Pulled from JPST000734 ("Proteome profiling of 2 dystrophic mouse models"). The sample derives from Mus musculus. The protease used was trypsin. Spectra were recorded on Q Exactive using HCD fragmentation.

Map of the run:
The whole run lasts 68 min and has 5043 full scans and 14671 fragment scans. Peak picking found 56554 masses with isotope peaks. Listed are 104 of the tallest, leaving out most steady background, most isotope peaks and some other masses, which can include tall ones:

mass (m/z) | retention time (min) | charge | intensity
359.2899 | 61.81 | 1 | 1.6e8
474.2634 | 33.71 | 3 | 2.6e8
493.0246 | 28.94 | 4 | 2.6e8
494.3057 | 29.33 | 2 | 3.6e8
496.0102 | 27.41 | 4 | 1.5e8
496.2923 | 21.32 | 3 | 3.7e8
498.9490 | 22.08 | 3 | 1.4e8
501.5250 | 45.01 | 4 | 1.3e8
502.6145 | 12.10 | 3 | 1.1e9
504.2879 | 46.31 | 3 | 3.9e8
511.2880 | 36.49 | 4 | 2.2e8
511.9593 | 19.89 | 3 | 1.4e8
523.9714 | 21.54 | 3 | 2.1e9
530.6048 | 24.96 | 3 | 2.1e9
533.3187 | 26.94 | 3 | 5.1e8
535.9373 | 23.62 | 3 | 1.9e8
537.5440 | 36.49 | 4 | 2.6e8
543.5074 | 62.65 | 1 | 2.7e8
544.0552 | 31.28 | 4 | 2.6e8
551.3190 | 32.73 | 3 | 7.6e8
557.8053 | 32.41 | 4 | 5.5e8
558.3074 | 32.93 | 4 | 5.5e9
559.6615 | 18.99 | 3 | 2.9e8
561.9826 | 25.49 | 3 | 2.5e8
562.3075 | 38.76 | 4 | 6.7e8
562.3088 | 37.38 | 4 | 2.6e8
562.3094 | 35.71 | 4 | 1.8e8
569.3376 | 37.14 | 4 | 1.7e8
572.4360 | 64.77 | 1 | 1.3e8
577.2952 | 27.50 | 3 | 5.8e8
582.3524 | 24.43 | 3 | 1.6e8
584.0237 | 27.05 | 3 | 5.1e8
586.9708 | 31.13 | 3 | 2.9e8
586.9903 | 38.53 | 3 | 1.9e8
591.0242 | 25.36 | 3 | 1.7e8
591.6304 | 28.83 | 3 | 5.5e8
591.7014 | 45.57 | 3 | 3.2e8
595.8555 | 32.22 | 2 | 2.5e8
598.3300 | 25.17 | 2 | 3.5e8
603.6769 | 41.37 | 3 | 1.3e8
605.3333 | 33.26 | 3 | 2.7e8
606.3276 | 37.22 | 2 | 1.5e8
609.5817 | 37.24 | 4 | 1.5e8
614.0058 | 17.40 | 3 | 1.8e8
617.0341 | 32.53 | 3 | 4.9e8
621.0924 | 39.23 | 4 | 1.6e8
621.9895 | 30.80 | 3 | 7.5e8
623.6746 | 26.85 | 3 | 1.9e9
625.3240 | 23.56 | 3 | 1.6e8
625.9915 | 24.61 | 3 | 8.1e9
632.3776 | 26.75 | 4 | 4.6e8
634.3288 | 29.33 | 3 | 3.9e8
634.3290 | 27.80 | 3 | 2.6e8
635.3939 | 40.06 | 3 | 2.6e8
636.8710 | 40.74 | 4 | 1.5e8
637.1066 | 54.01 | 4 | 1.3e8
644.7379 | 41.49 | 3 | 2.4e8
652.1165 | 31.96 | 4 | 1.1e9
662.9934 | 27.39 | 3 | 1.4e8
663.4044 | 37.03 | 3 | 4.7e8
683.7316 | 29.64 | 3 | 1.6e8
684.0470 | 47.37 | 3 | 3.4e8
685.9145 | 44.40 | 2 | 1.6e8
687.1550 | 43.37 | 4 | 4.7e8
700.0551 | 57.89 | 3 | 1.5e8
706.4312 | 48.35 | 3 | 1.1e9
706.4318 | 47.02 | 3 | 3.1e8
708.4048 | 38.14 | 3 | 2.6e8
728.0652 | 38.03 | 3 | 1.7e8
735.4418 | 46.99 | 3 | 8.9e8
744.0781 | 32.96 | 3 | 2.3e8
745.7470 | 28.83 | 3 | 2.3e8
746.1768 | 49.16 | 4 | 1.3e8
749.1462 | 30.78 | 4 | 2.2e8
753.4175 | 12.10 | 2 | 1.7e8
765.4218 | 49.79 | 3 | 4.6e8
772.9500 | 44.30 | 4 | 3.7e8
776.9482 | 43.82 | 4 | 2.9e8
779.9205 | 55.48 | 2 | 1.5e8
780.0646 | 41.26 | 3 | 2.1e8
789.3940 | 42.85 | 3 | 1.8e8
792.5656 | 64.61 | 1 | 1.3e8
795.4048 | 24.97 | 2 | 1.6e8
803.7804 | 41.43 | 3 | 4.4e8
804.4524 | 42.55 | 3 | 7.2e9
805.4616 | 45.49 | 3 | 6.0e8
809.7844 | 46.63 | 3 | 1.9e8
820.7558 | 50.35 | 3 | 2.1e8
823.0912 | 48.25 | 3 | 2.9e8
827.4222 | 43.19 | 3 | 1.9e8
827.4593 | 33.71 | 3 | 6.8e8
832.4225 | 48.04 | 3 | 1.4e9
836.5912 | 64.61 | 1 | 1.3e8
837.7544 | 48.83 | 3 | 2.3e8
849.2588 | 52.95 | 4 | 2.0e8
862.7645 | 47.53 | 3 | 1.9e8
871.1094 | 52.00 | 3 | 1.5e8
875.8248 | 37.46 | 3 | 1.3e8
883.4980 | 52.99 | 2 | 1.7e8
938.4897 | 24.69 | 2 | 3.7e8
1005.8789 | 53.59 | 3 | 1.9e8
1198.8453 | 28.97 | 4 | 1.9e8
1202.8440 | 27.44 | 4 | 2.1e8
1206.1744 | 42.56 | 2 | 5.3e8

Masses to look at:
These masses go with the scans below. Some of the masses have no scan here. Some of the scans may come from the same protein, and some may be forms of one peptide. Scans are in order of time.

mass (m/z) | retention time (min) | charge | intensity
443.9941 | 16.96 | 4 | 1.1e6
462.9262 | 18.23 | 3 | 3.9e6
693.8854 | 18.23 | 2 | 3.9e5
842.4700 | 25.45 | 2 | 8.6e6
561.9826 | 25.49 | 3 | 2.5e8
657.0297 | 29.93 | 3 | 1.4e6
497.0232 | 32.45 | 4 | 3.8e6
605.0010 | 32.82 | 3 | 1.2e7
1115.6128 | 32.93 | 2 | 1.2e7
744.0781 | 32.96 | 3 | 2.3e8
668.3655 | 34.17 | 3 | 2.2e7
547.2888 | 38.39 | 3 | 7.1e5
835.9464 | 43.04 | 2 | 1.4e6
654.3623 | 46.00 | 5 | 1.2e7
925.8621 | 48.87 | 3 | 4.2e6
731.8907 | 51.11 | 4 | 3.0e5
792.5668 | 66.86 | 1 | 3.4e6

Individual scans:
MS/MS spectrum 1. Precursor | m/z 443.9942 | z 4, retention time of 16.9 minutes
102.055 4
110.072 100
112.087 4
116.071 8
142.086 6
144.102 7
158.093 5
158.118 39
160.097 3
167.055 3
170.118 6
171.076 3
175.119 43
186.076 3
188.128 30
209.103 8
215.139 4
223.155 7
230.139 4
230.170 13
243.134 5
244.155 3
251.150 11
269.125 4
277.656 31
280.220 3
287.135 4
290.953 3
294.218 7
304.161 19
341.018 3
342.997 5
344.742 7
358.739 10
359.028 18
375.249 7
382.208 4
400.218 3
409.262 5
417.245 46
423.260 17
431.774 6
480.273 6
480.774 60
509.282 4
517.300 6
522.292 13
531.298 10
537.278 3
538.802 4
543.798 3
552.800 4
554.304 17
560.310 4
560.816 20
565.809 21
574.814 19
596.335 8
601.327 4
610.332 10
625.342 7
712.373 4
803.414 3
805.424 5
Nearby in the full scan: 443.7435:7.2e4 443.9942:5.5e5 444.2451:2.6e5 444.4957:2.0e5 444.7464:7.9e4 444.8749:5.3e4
Interpreted peaks:
y1 175.119
y2 304.161
y3 417.245
y4 554.304
y4++ 277.656
y5 625.342
y6 712.373
b1++ 294.218
b2++ 358.739
b3++ 423.260
b4++ 480.774
b5++ 531.298
b6++ 574.814
b7++ 610.332
y1-NH3 158.093
y2-NH3 287.135
y3-NH3 400.218
y4-NH3 537.278
b5-H2O++ 522.292
b6-H2O++ 565.809
b7-H2O++ 601.327
int AH 209.103
int LE-CO 215.139
int HL-CO 223.155
int LE 243.134
int HL 251.150
Imm-E 102.055
Imm-H 110.072
Imm-R-NH3 112.087
intact tag 230.170
Potential peptides:
  [+229.1629]-K[+229.1629]EQ[+0.9840]DTSAHLER - 0.98
From: Myosin-4 (Myh4, Q5SX39) (or a close relative)

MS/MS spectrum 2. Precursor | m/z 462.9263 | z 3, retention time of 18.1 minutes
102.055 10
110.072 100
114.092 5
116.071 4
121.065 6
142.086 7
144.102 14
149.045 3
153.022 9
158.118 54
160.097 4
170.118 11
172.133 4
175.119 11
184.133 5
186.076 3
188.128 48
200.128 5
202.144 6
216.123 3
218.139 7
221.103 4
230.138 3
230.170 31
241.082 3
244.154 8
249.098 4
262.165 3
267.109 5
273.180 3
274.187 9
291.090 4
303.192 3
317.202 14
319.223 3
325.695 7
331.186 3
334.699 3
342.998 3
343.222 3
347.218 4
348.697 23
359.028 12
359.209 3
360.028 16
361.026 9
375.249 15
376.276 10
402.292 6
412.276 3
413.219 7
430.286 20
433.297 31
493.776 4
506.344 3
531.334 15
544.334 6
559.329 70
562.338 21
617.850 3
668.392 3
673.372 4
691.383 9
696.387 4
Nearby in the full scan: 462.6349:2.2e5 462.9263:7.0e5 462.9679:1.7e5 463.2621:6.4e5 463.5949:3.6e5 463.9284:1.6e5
Interpreted peaks:
y1 376.276
y2 433.297
y3 562.338
y4 691.383
b1 317.202
b2 430.286
b3 559.329
b4 696.387
b4++ 348.697
b5++ 413.219
y3-H2O 544.334
y4-H2O 673.372
b2-H2O 412.276
a2 402.292
a3 531.334
a4 668.392
int EH-H2O 249.098
int EH 267.109
Imm-E 102.055
Imm-H 110.072
intact tag 230.170
Potential peptides:
  [+229.1629]-SLEHEEGK[+229.1629] - 0.99
From: Myosin-4 (Myh4, Q5SX39) (or a close relative)

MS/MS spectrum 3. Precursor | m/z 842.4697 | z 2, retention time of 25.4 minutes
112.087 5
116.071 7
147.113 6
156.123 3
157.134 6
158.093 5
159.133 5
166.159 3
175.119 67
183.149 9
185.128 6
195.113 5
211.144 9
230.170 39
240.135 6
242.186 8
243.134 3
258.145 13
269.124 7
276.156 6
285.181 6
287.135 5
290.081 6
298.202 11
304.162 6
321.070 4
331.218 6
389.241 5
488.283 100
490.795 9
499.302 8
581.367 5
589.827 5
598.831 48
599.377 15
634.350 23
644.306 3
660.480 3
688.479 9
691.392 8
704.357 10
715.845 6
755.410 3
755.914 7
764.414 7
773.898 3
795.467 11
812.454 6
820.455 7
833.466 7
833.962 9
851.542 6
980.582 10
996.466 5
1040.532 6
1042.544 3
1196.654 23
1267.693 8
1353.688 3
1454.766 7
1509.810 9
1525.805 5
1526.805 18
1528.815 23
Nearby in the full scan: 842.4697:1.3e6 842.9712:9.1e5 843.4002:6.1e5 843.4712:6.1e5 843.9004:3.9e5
Interpreted peaks:
y1 175.119
y2 304.162
y4 488.283
y6 704.357
y8 996.466
b1 331.218
b2 688.479
b3 851.542
b4 980.582
b6 1196.654
b6++ 598.831
b7 1267.693
b7++ 634.350
b9 1509.810
b9++ 755.410
y1-NH3 158.093
y2-NH3 287.135
b6-H2O++ 589.827
a2 660.480
precursor-H2O++ 833.466
precursor-NH3++ 833.962
int AI-CO 157.134
int AI 185.128
int IQ[+0.9840] 243.134
Imm-R-NH3 112.087
intact tag 230.170
Potential peptides:
  [+229.1629]-TK[+229.1629]YETDAIQ[+0.9840]R - 0.99
From: Myosin-4 (Myh4, Q5SX39) (or a close relative)

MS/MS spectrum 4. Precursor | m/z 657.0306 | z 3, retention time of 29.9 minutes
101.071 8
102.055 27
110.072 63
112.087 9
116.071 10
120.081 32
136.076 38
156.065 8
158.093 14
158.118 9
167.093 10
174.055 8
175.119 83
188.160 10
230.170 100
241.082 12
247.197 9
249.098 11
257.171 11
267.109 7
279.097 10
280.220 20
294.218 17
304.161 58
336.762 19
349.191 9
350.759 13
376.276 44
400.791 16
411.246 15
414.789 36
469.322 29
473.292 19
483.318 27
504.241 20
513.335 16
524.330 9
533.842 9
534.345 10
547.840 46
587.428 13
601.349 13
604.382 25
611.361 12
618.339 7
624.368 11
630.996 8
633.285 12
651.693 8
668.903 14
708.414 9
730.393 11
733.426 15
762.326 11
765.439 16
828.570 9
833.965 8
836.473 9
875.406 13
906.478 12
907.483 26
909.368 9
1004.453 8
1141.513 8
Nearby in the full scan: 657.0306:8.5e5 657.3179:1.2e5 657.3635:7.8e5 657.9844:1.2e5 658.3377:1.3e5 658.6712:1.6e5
Interpreted peaks:
y1 175.119
y2 304.161
y4 504.241
y5 633.285
y6 762.326
y7 875.406
y8 1004.453
y9 1141.513
b1 587.428
b1++ 294.218
b2++ 350.759
b3 828.570
b3++ 414.789
b4++ 483.318
b5++ 547.840
b6++ 604.382
b7++ 668.903
b8++ 733.426
y1-NH3 158.093
int HE-H2O 249.098
int HE 267.109
Imm-Q 101.071
Imm-E 102.055
Imm-H 110.072
Imm-R-NH3 112.087
intact tag 230.170
Potential peptides:
  [+229.1629]-K[+229.1629]IQHELEEAEER - 0.50
  [+229.1629]-K[+229.1629]LQHELEEAEER - 0.50
The I/L forms fit the peaks equally well.
From: Myosin-4 (Myh4, Q5SX39) (or a close relative)

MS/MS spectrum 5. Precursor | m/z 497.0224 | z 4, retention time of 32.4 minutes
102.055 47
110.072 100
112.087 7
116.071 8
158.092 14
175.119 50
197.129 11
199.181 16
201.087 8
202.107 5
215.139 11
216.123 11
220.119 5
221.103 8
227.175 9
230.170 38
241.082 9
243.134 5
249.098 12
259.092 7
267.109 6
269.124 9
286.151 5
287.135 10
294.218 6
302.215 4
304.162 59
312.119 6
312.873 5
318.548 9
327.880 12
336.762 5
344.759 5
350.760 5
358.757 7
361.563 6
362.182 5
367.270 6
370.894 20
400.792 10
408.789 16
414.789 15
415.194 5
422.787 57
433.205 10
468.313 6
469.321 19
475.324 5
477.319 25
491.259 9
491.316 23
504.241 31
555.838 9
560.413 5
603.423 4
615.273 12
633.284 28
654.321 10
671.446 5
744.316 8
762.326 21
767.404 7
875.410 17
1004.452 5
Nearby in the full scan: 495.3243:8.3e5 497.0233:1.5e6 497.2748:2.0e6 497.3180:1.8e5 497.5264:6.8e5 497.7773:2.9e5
Interpreted peaks:
y1 175.119
y2 304.162
y3 433.205
y4 504.241
y5 633.284
y6 762.326
y7 875.410
y8 1004.452
b1++ 294.218
b2++ 350.760
b3++ 414.789
b4++ 491.316
b4+++ 327.880
b5++ 555.838
b5+++ 370.894
y1-NH3 158.092
y2-H2O 286.151
y2-NH3 287.135
y3-H2O 415.194
y5-H2O 615.273
y6-H2O 744.316
int EA 201.087
int EL-CO 215.139
int EE-H2O 241.082
int EL 243.134
int EE 259.092
Imm-E 102.055
Imm-H 110.072
Imm-R-NH3 112.087
intact tag 230.170
Potential peptides:
  [+229.1629]-K[+229.1629]IQH[+15.9949]ELEEAEER - 0.35
  [+229.1629]-K[+229.1629]LQH[+15.9949]ELEEAEER - 0.35
  another sequence or form - 0.30
The I/L forms fit the peaks equally well.
From: Myosin-4 (Myh4, Q5SX39) (or a close relative), if the peptide is right

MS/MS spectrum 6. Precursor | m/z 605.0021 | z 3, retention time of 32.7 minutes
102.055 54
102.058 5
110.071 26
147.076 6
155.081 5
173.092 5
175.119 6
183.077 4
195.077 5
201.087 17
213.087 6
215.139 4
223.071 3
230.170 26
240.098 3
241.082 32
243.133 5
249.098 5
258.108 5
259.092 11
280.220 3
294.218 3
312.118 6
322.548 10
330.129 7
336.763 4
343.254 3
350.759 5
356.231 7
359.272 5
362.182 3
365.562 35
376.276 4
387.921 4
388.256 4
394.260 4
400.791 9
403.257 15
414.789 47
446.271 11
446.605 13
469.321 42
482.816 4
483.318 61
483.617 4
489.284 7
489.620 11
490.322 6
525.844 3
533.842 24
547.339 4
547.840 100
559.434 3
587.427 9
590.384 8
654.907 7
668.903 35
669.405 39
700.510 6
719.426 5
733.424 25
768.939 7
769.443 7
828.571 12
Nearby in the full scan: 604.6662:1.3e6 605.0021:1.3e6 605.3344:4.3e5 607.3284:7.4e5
Interpreted peaks:
b1 587.427
b1++ 294.218
b2 700.510
b2++ 350.759
b3 828.571
b3++ 414.789
b4++ 483.318
b5++ 547.840
b7++ 668.903
b8++ 733.424
b9++ 768.939
y2-H2O 259.092
y3-H2O 330.129
a1 559.434
int EA-CO 173.092
int EA-H2O 183.077
int EA 201.087
int EL-CO 215.139
int EL 243.133
Imm-E 102.055
Imm-H 110.071
intact tag 230.170
b7++ 13C 669.405
b9++ 13C 769.443
Potential peptides:
  [+229.1629]-K[+229.1629]IQHELEEAEE - 0.45
  [+229.1629]-K[+229.1629]LQHELEEAEE - 0.45
The I/L forms fit the peaks equally well.
From: Myosin-4 (Myh4, Q5SX39) (or a close relative)

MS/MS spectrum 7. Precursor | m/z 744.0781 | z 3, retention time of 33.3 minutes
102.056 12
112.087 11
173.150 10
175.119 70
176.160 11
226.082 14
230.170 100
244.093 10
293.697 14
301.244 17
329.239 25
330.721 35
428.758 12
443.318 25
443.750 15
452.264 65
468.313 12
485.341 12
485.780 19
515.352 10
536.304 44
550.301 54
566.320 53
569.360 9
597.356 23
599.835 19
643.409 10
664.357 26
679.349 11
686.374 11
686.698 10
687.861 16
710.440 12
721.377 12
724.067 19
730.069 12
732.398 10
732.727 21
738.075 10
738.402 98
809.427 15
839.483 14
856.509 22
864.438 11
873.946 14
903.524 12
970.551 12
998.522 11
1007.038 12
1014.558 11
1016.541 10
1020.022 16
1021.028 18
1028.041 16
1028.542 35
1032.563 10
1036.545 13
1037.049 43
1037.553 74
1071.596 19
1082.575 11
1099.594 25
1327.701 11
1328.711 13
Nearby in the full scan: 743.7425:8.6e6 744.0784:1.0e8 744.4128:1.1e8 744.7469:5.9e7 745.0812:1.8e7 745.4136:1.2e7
Interpreted peaks:
y1 175.119
y3++ 330.721
y5 903.524
y5++ 452.264
y6 1032.563
y7++ 566.320
y9++ 687.861
b1 329.239
b2 485.341
b5 856.509
b5++ 428.758
b6 970.551
b6++ 485.780
b7 1099.594
b7++ 550.301
b8++ 599.835
b9 1327.701
b9++ 664.357
b10++ 721.377
y2-NH3 515.352
y3-NH3 643.409
y5-NH3++ 443.750
y6-H2O 1014.558
y9-NH3++ 679.349
y12-H2O++ 864.438
b2-NH3 468.313
b3-NH3 597.356
b4-NH3 710.440
b5-NH3 839.483
b7-NH3 1082.575
a1 301.244
a7 1071.596
precursor-H2O+++ 738.075
precursor-NH3+++ 738.402
int EN-H2O 226.082
int EN 244.093
Imm-E 102.056
Imm-R-NH3 112.087
intact tag 230.170
b9 13C 1328.711
Potential peptides:
  [+229.1629]-VRELENEVENEQK[+229.1629]R - 0.99
From: Myosin-4 (Myh4, Q5SX39)

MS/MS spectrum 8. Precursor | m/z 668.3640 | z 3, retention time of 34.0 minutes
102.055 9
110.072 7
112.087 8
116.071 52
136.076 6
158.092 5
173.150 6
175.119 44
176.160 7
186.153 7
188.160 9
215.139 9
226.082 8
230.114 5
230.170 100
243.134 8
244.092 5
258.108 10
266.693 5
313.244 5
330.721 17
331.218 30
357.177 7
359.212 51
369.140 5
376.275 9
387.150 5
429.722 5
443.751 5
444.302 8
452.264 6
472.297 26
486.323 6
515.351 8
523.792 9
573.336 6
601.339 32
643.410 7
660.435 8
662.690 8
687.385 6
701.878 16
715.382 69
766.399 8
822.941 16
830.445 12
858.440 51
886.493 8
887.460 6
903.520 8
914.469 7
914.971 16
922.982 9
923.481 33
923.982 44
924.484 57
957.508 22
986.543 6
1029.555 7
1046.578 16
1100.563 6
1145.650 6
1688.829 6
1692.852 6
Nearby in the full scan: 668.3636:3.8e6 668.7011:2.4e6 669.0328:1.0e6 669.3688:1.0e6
Against scan 7, the neutral mass is about 227.14 Da lighter. The peaks in common include scan 7's y1, y3++, y5 and y5++. Shifted by that mass: that scan's b9 to 1100.563 (b7 here).
Interpreted peaks:
y1 175.119
y2++ 266.693
y3 660.435
y3++ 330.721
y5 903.520
y5++ 452.264
y6 1046.578
y6++ 523.792
y7 1145.650
y9++ 701.878
y10++ 766.399
y11++ 822.941
b1 359.212
b2 472.297
b3 601.339
b4 715.382
b5 858.440
b6 957.508
b7 1100.563
y1-NH3 158.092
y2-NH3 515.351
y3-NH3 643.410
y5-NH3 886.493
y5-NH3++ 443.751
y6-NH3 1029.555
a1 331.218
a2 444.302
a4 687.385
a5 830.445
precursor-NH3+++ 662.690
int LE-CO 215.139
int EN-H2O 226.082
int NE[+14.0157]-CO 230.114
int LE 243.134
int EN 244.092
int NE[+14.0157] 258.108
int LEN 357.177
int ENE[+14.0157]-H2O 369.140
int ENE[+14.0157] 387.150
int QK[+229.1629] 486.323
Imm-E 102.055
Imm-R-NH3 112.087
intact tag 230.170
Potential peptides:
  [+229.1629]-ELENE[+14.0157]VE[+14.0157]NEQK[+229.1629]R - 0.90
From: Myosin-4 (Myh4, Q5SX39)

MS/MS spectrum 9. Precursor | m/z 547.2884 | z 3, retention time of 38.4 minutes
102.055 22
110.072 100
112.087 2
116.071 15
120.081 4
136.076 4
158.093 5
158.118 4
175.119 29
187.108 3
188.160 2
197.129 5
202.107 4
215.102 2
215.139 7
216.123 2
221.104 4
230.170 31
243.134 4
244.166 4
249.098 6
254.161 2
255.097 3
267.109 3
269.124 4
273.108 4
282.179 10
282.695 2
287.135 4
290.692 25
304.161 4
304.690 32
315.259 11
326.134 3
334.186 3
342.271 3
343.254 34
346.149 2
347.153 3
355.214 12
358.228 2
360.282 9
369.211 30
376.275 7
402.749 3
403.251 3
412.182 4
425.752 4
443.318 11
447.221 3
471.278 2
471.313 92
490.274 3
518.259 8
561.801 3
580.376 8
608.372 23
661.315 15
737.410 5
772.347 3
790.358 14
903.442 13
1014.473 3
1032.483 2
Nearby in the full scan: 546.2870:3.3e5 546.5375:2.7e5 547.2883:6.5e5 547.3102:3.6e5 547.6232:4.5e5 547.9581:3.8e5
Interpreted peaks:
y1 175.119
y2 304.161
y3 447.221
y4 518.259
y5 661.315
y6 790.358
y7 903.442
y8 1032.483
b1 343.254
b2 471.313
b3 608.372
b3++ 304.690
b4 737.410
b4++ 369.211
b5++ 425.752
b6++ 490.274
b7++ 561.801
y1-NH3 158.093
y2-NH3 287.135
y6-H2O 772.347
y8-H2O 1014.473
a1 315.259
a2 443.318
a3 580.376
int E[+14.0157]A-CO 187.108
int E[+14.0157]A 215.102
int EL-CO 215.139
int EL 243.134
int HE-H2O 249.098
int EE[+14.0157]-H2O 255.097
int HE 267.109
int EE[+14.0157] 273.108
Imm-E 102.055
Imm-H 110.072
Imm-R-NH3 112.087
intact tag 230.170
Potential peptides:
  [+229.1629]-IQHELEE[+14.0157]AE[+14.0157]ER - 0.45
  [+229.1629]-LQHELEE[+14.0157]AE[+14.0157]ER - 0.45
The I/L forms fit the peaks equally well.
From: Myosin-4 (Myh4, Q5SX39) (or a close relative)

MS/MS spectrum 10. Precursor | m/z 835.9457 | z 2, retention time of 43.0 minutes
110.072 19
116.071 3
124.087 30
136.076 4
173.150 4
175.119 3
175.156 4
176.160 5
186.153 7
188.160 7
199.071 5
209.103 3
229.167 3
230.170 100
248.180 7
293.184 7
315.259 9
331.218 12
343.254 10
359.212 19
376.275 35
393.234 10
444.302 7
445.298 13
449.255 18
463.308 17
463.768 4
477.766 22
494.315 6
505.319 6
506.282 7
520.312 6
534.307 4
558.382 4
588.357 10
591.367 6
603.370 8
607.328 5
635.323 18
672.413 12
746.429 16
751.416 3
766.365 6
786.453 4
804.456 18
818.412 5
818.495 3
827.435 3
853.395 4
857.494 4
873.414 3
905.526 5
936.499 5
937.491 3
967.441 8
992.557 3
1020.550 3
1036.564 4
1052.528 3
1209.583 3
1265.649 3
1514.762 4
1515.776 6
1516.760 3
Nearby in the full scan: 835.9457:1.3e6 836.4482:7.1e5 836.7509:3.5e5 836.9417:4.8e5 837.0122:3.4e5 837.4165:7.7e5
Interpreted peaks:
y1 376.275
y2 463.308
y3 591.367
y5 818.495
y6 905.526
y7 1036.564
b1 359.212
b2 506.282
b3 635.323
b4 766.365
b5 853.395
b6 967.441
y2-H2O 445.298
a1 331.218
a3 607.328
precursor-NH3++ 827.435
intact tag 230.170
Potential peptides:
  [+229.1629]-EFEMSNLQSK[+229.1629] - 0.99
From: Myosin-4 (Myh4, Q5SX39) (or a close relative)

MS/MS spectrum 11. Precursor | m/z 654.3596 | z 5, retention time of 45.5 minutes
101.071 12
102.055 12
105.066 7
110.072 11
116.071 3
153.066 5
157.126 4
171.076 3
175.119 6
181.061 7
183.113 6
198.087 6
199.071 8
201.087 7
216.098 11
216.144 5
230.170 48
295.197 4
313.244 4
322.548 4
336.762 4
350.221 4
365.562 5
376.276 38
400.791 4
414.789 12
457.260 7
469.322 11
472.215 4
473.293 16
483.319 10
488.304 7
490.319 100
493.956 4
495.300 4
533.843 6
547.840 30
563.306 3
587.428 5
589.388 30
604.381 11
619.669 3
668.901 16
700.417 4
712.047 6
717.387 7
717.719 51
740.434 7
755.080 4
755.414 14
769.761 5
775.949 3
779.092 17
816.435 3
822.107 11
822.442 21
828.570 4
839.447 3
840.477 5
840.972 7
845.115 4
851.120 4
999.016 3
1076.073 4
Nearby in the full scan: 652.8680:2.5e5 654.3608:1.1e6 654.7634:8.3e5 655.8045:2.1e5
Interpreted peaks:
y1 376.276
y2 490.319
y3 589.388
y3++ 295.197
b1 587.428
b3 828.570
b3++ 414.789
b4++ 483.319
b4+++ 322.548
b5++ 547.840
b5+++ 365.562
b6++ 604.381
b7++ 668.901
b8++ 740.434
b8+++ 493.956
b9++ 775.949
b10++ 840.477
b14++ 1076.073
b14+++ 717.719
b15+++ 755.414
b16+++ 779.092
b17+++ 822.107
b18+++ 851.120
y2-NH3 473.293
y4-NH3 700.417
int SQ-H2O 198.087
int AE 201.087
int SQ 216.098
int ERAD 472.215
Imm-Q 101.071
Imm-E 102.055
Imm-H 110.072
intact tag 230.170
b17+++ 13C 822.442
b10++ 13C 840.972
Potential peptides:
  [+229.1629]-K[+229.1629]IQHELEE[+14.0157]AEERADIAESQVNK[+229.1629] - 0.45
  [+229.1629]-K[+229.1629]LQHELEE[+14.0157]AEERADIAESQVNK[+229.1629] - 0.45
  another sequence or form - 0.10
The I/L forms fit the peaks equally well.
From: Myosin-4 (Myh4, Q5SX39) (or a close relative)

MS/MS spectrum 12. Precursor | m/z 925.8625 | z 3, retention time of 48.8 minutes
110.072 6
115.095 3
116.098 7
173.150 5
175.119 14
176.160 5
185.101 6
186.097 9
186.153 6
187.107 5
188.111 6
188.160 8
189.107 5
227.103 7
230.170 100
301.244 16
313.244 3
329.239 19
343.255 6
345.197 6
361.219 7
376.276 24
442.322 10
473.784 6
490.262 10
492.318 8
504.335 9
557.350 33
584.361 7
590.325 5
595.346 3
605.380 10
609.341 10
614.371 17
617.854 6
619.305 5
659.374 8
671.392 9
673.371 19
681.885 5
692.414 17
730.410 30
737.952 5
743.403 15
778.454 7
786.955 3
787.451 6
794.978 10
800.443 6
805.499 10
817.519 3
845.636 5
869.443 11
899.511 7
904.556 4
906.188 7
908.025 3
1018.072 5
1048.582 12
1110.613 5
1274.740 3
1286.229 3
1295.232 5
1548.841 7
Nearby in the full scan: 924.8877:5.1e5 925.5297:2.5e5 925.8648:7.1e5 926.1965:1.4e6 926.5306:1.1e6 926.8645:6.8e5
Interpreted peaks:
y1 376.276
y2 504.335
y3 605.380
y4 692.414
y5 805.499
y7 1048.582
y9 1274.740
b3 817.519
b4++ 473.784
b6++ 609.341
b7++ 673.371
intact tag 230.170
Potential peptides:
  [+229.1629]-TK[+229.1629]EEE[+14.0157]QQRLINELSTQK[+229.1629] - 0.75
  [+229.1629]-TK[+229.1629]EE[+14.0157]EQQRLINELSTQK[+229.1629] - 0.10
  another sequence or form - 0.15
Localization is not certain.
From: Myosin-4 (Myh4, Q5SX39)

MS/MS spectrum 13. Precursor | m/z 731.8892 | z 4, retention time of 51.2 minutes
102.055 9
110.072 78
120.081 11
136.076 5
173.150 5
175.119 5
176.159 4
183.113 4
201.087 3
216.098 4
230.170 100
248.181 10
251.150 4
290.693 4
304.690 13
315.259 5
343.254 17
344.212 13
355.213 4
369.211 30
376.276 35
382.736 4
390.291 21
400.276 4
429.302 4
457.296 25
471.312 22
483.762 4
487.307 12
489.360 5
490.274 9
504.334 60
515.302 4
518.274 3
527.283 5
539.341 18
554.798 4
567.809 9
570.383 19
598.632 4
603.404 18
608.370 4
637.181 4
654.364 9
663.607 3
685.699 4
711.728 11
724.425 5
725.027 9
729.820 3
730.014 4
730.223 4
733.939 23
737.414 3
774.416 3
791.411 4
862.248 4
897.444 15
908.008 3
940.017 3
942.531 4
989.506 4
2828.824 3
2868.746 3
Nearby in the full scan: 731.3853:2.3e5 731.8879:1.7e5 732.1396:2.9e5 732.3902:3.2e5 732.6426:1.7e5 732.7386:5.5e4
Interpreted peaks: none made
Potential peptides: none found

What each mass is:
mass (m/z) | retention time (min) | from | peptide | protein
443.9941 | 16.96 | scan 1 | [+229.1629]-K[+229.1629]EQ[+0.9840]DTSAHLER | Myh4 (or a close relative)
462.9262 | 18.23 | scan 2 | [+229.1629]-SLEHEEGK[+229.1629] | Myh4 (or a close relative)
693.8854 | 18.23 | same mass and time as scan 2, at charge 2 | [+229.1629]-SLEHEEGK[+229.1629] | Myh4 (or a close relative)
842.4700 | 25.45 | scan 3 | [+229.1629]-TK[+229.1629]YETDAIQ[+0.9840]R | Myh4 (or a close relative)
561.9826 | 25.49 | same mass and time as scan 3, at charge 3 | [+229.1629]-TK[+229.1629]YETDAIQ[+0.9840]R | Myh4 (or a close relative)
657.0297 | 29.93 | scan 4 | [+229.1629]-K[+229.1629]IQHELEEAEER (I or L uncertain) | Myh4 (or a close relative)
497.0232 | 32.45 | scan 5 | [+229.1629]-K[+229.1629]IQH[+15.9949]ELEEAEER (only a guess) | Myh4 (or a close relative), if the peptide is right
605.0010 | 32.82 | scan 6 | [+229.1629]-K[+229.1629]IQHELEEAEE (I or L uncertain) | Myh4 (or a close relative)
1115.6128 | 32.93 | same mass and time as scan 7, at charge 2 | [+229.1629]-VRELENEVENEQK[+229.1629]R | Myh4
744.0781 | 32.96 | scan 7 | [+229.1629]-VRELENEVENEQK[+229.1629]R | Myh4
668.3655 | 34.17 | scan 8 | [+229.1629]-ELENE[+14.0157]VE[+14.0157]NEQK[+229.1629]R | Myh4
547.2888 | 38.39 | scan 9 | [+229.1629]-IQHELEE[+14.0157]AE[+14.0157]ER (I or L uncertain) | Myh4 (or a close relative)
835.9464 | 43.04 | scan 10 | [+229.1629]-EFEMSNLQSK[+229.1629] | Myh4 (or a close relative)
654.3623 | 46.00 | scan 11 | [+229.1629]-K[+229.1629]IQHELEE[+14.0157]AEERADIAESQVNK[+229.1629] (I or L uncertain) | Myh4 (or a close relative)
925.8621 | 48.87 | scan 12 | [+229.1629]-TK[+229.1629]EEE[+14.0157]QQRLINELSTQK[+229.1629] (site uncertain) | Myh4
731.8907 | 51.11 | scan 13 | unknown | -
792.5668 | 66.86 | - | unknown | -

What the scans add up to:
- Scans 1, 2, 3, 4, 6, 7, 8, 9, 10, 11 and 12: 11 peptides of Myosin-4 (Myh4, Q5SX39). These scans cover residues 1088-1097, 1265-1281, 1377-1386, 1554-1561, 1775-1785, 1823-1836 and 1902-1923 of its 1939 residues. 8 of the peptides could also come from a close relative. Scan 5 may belong here too.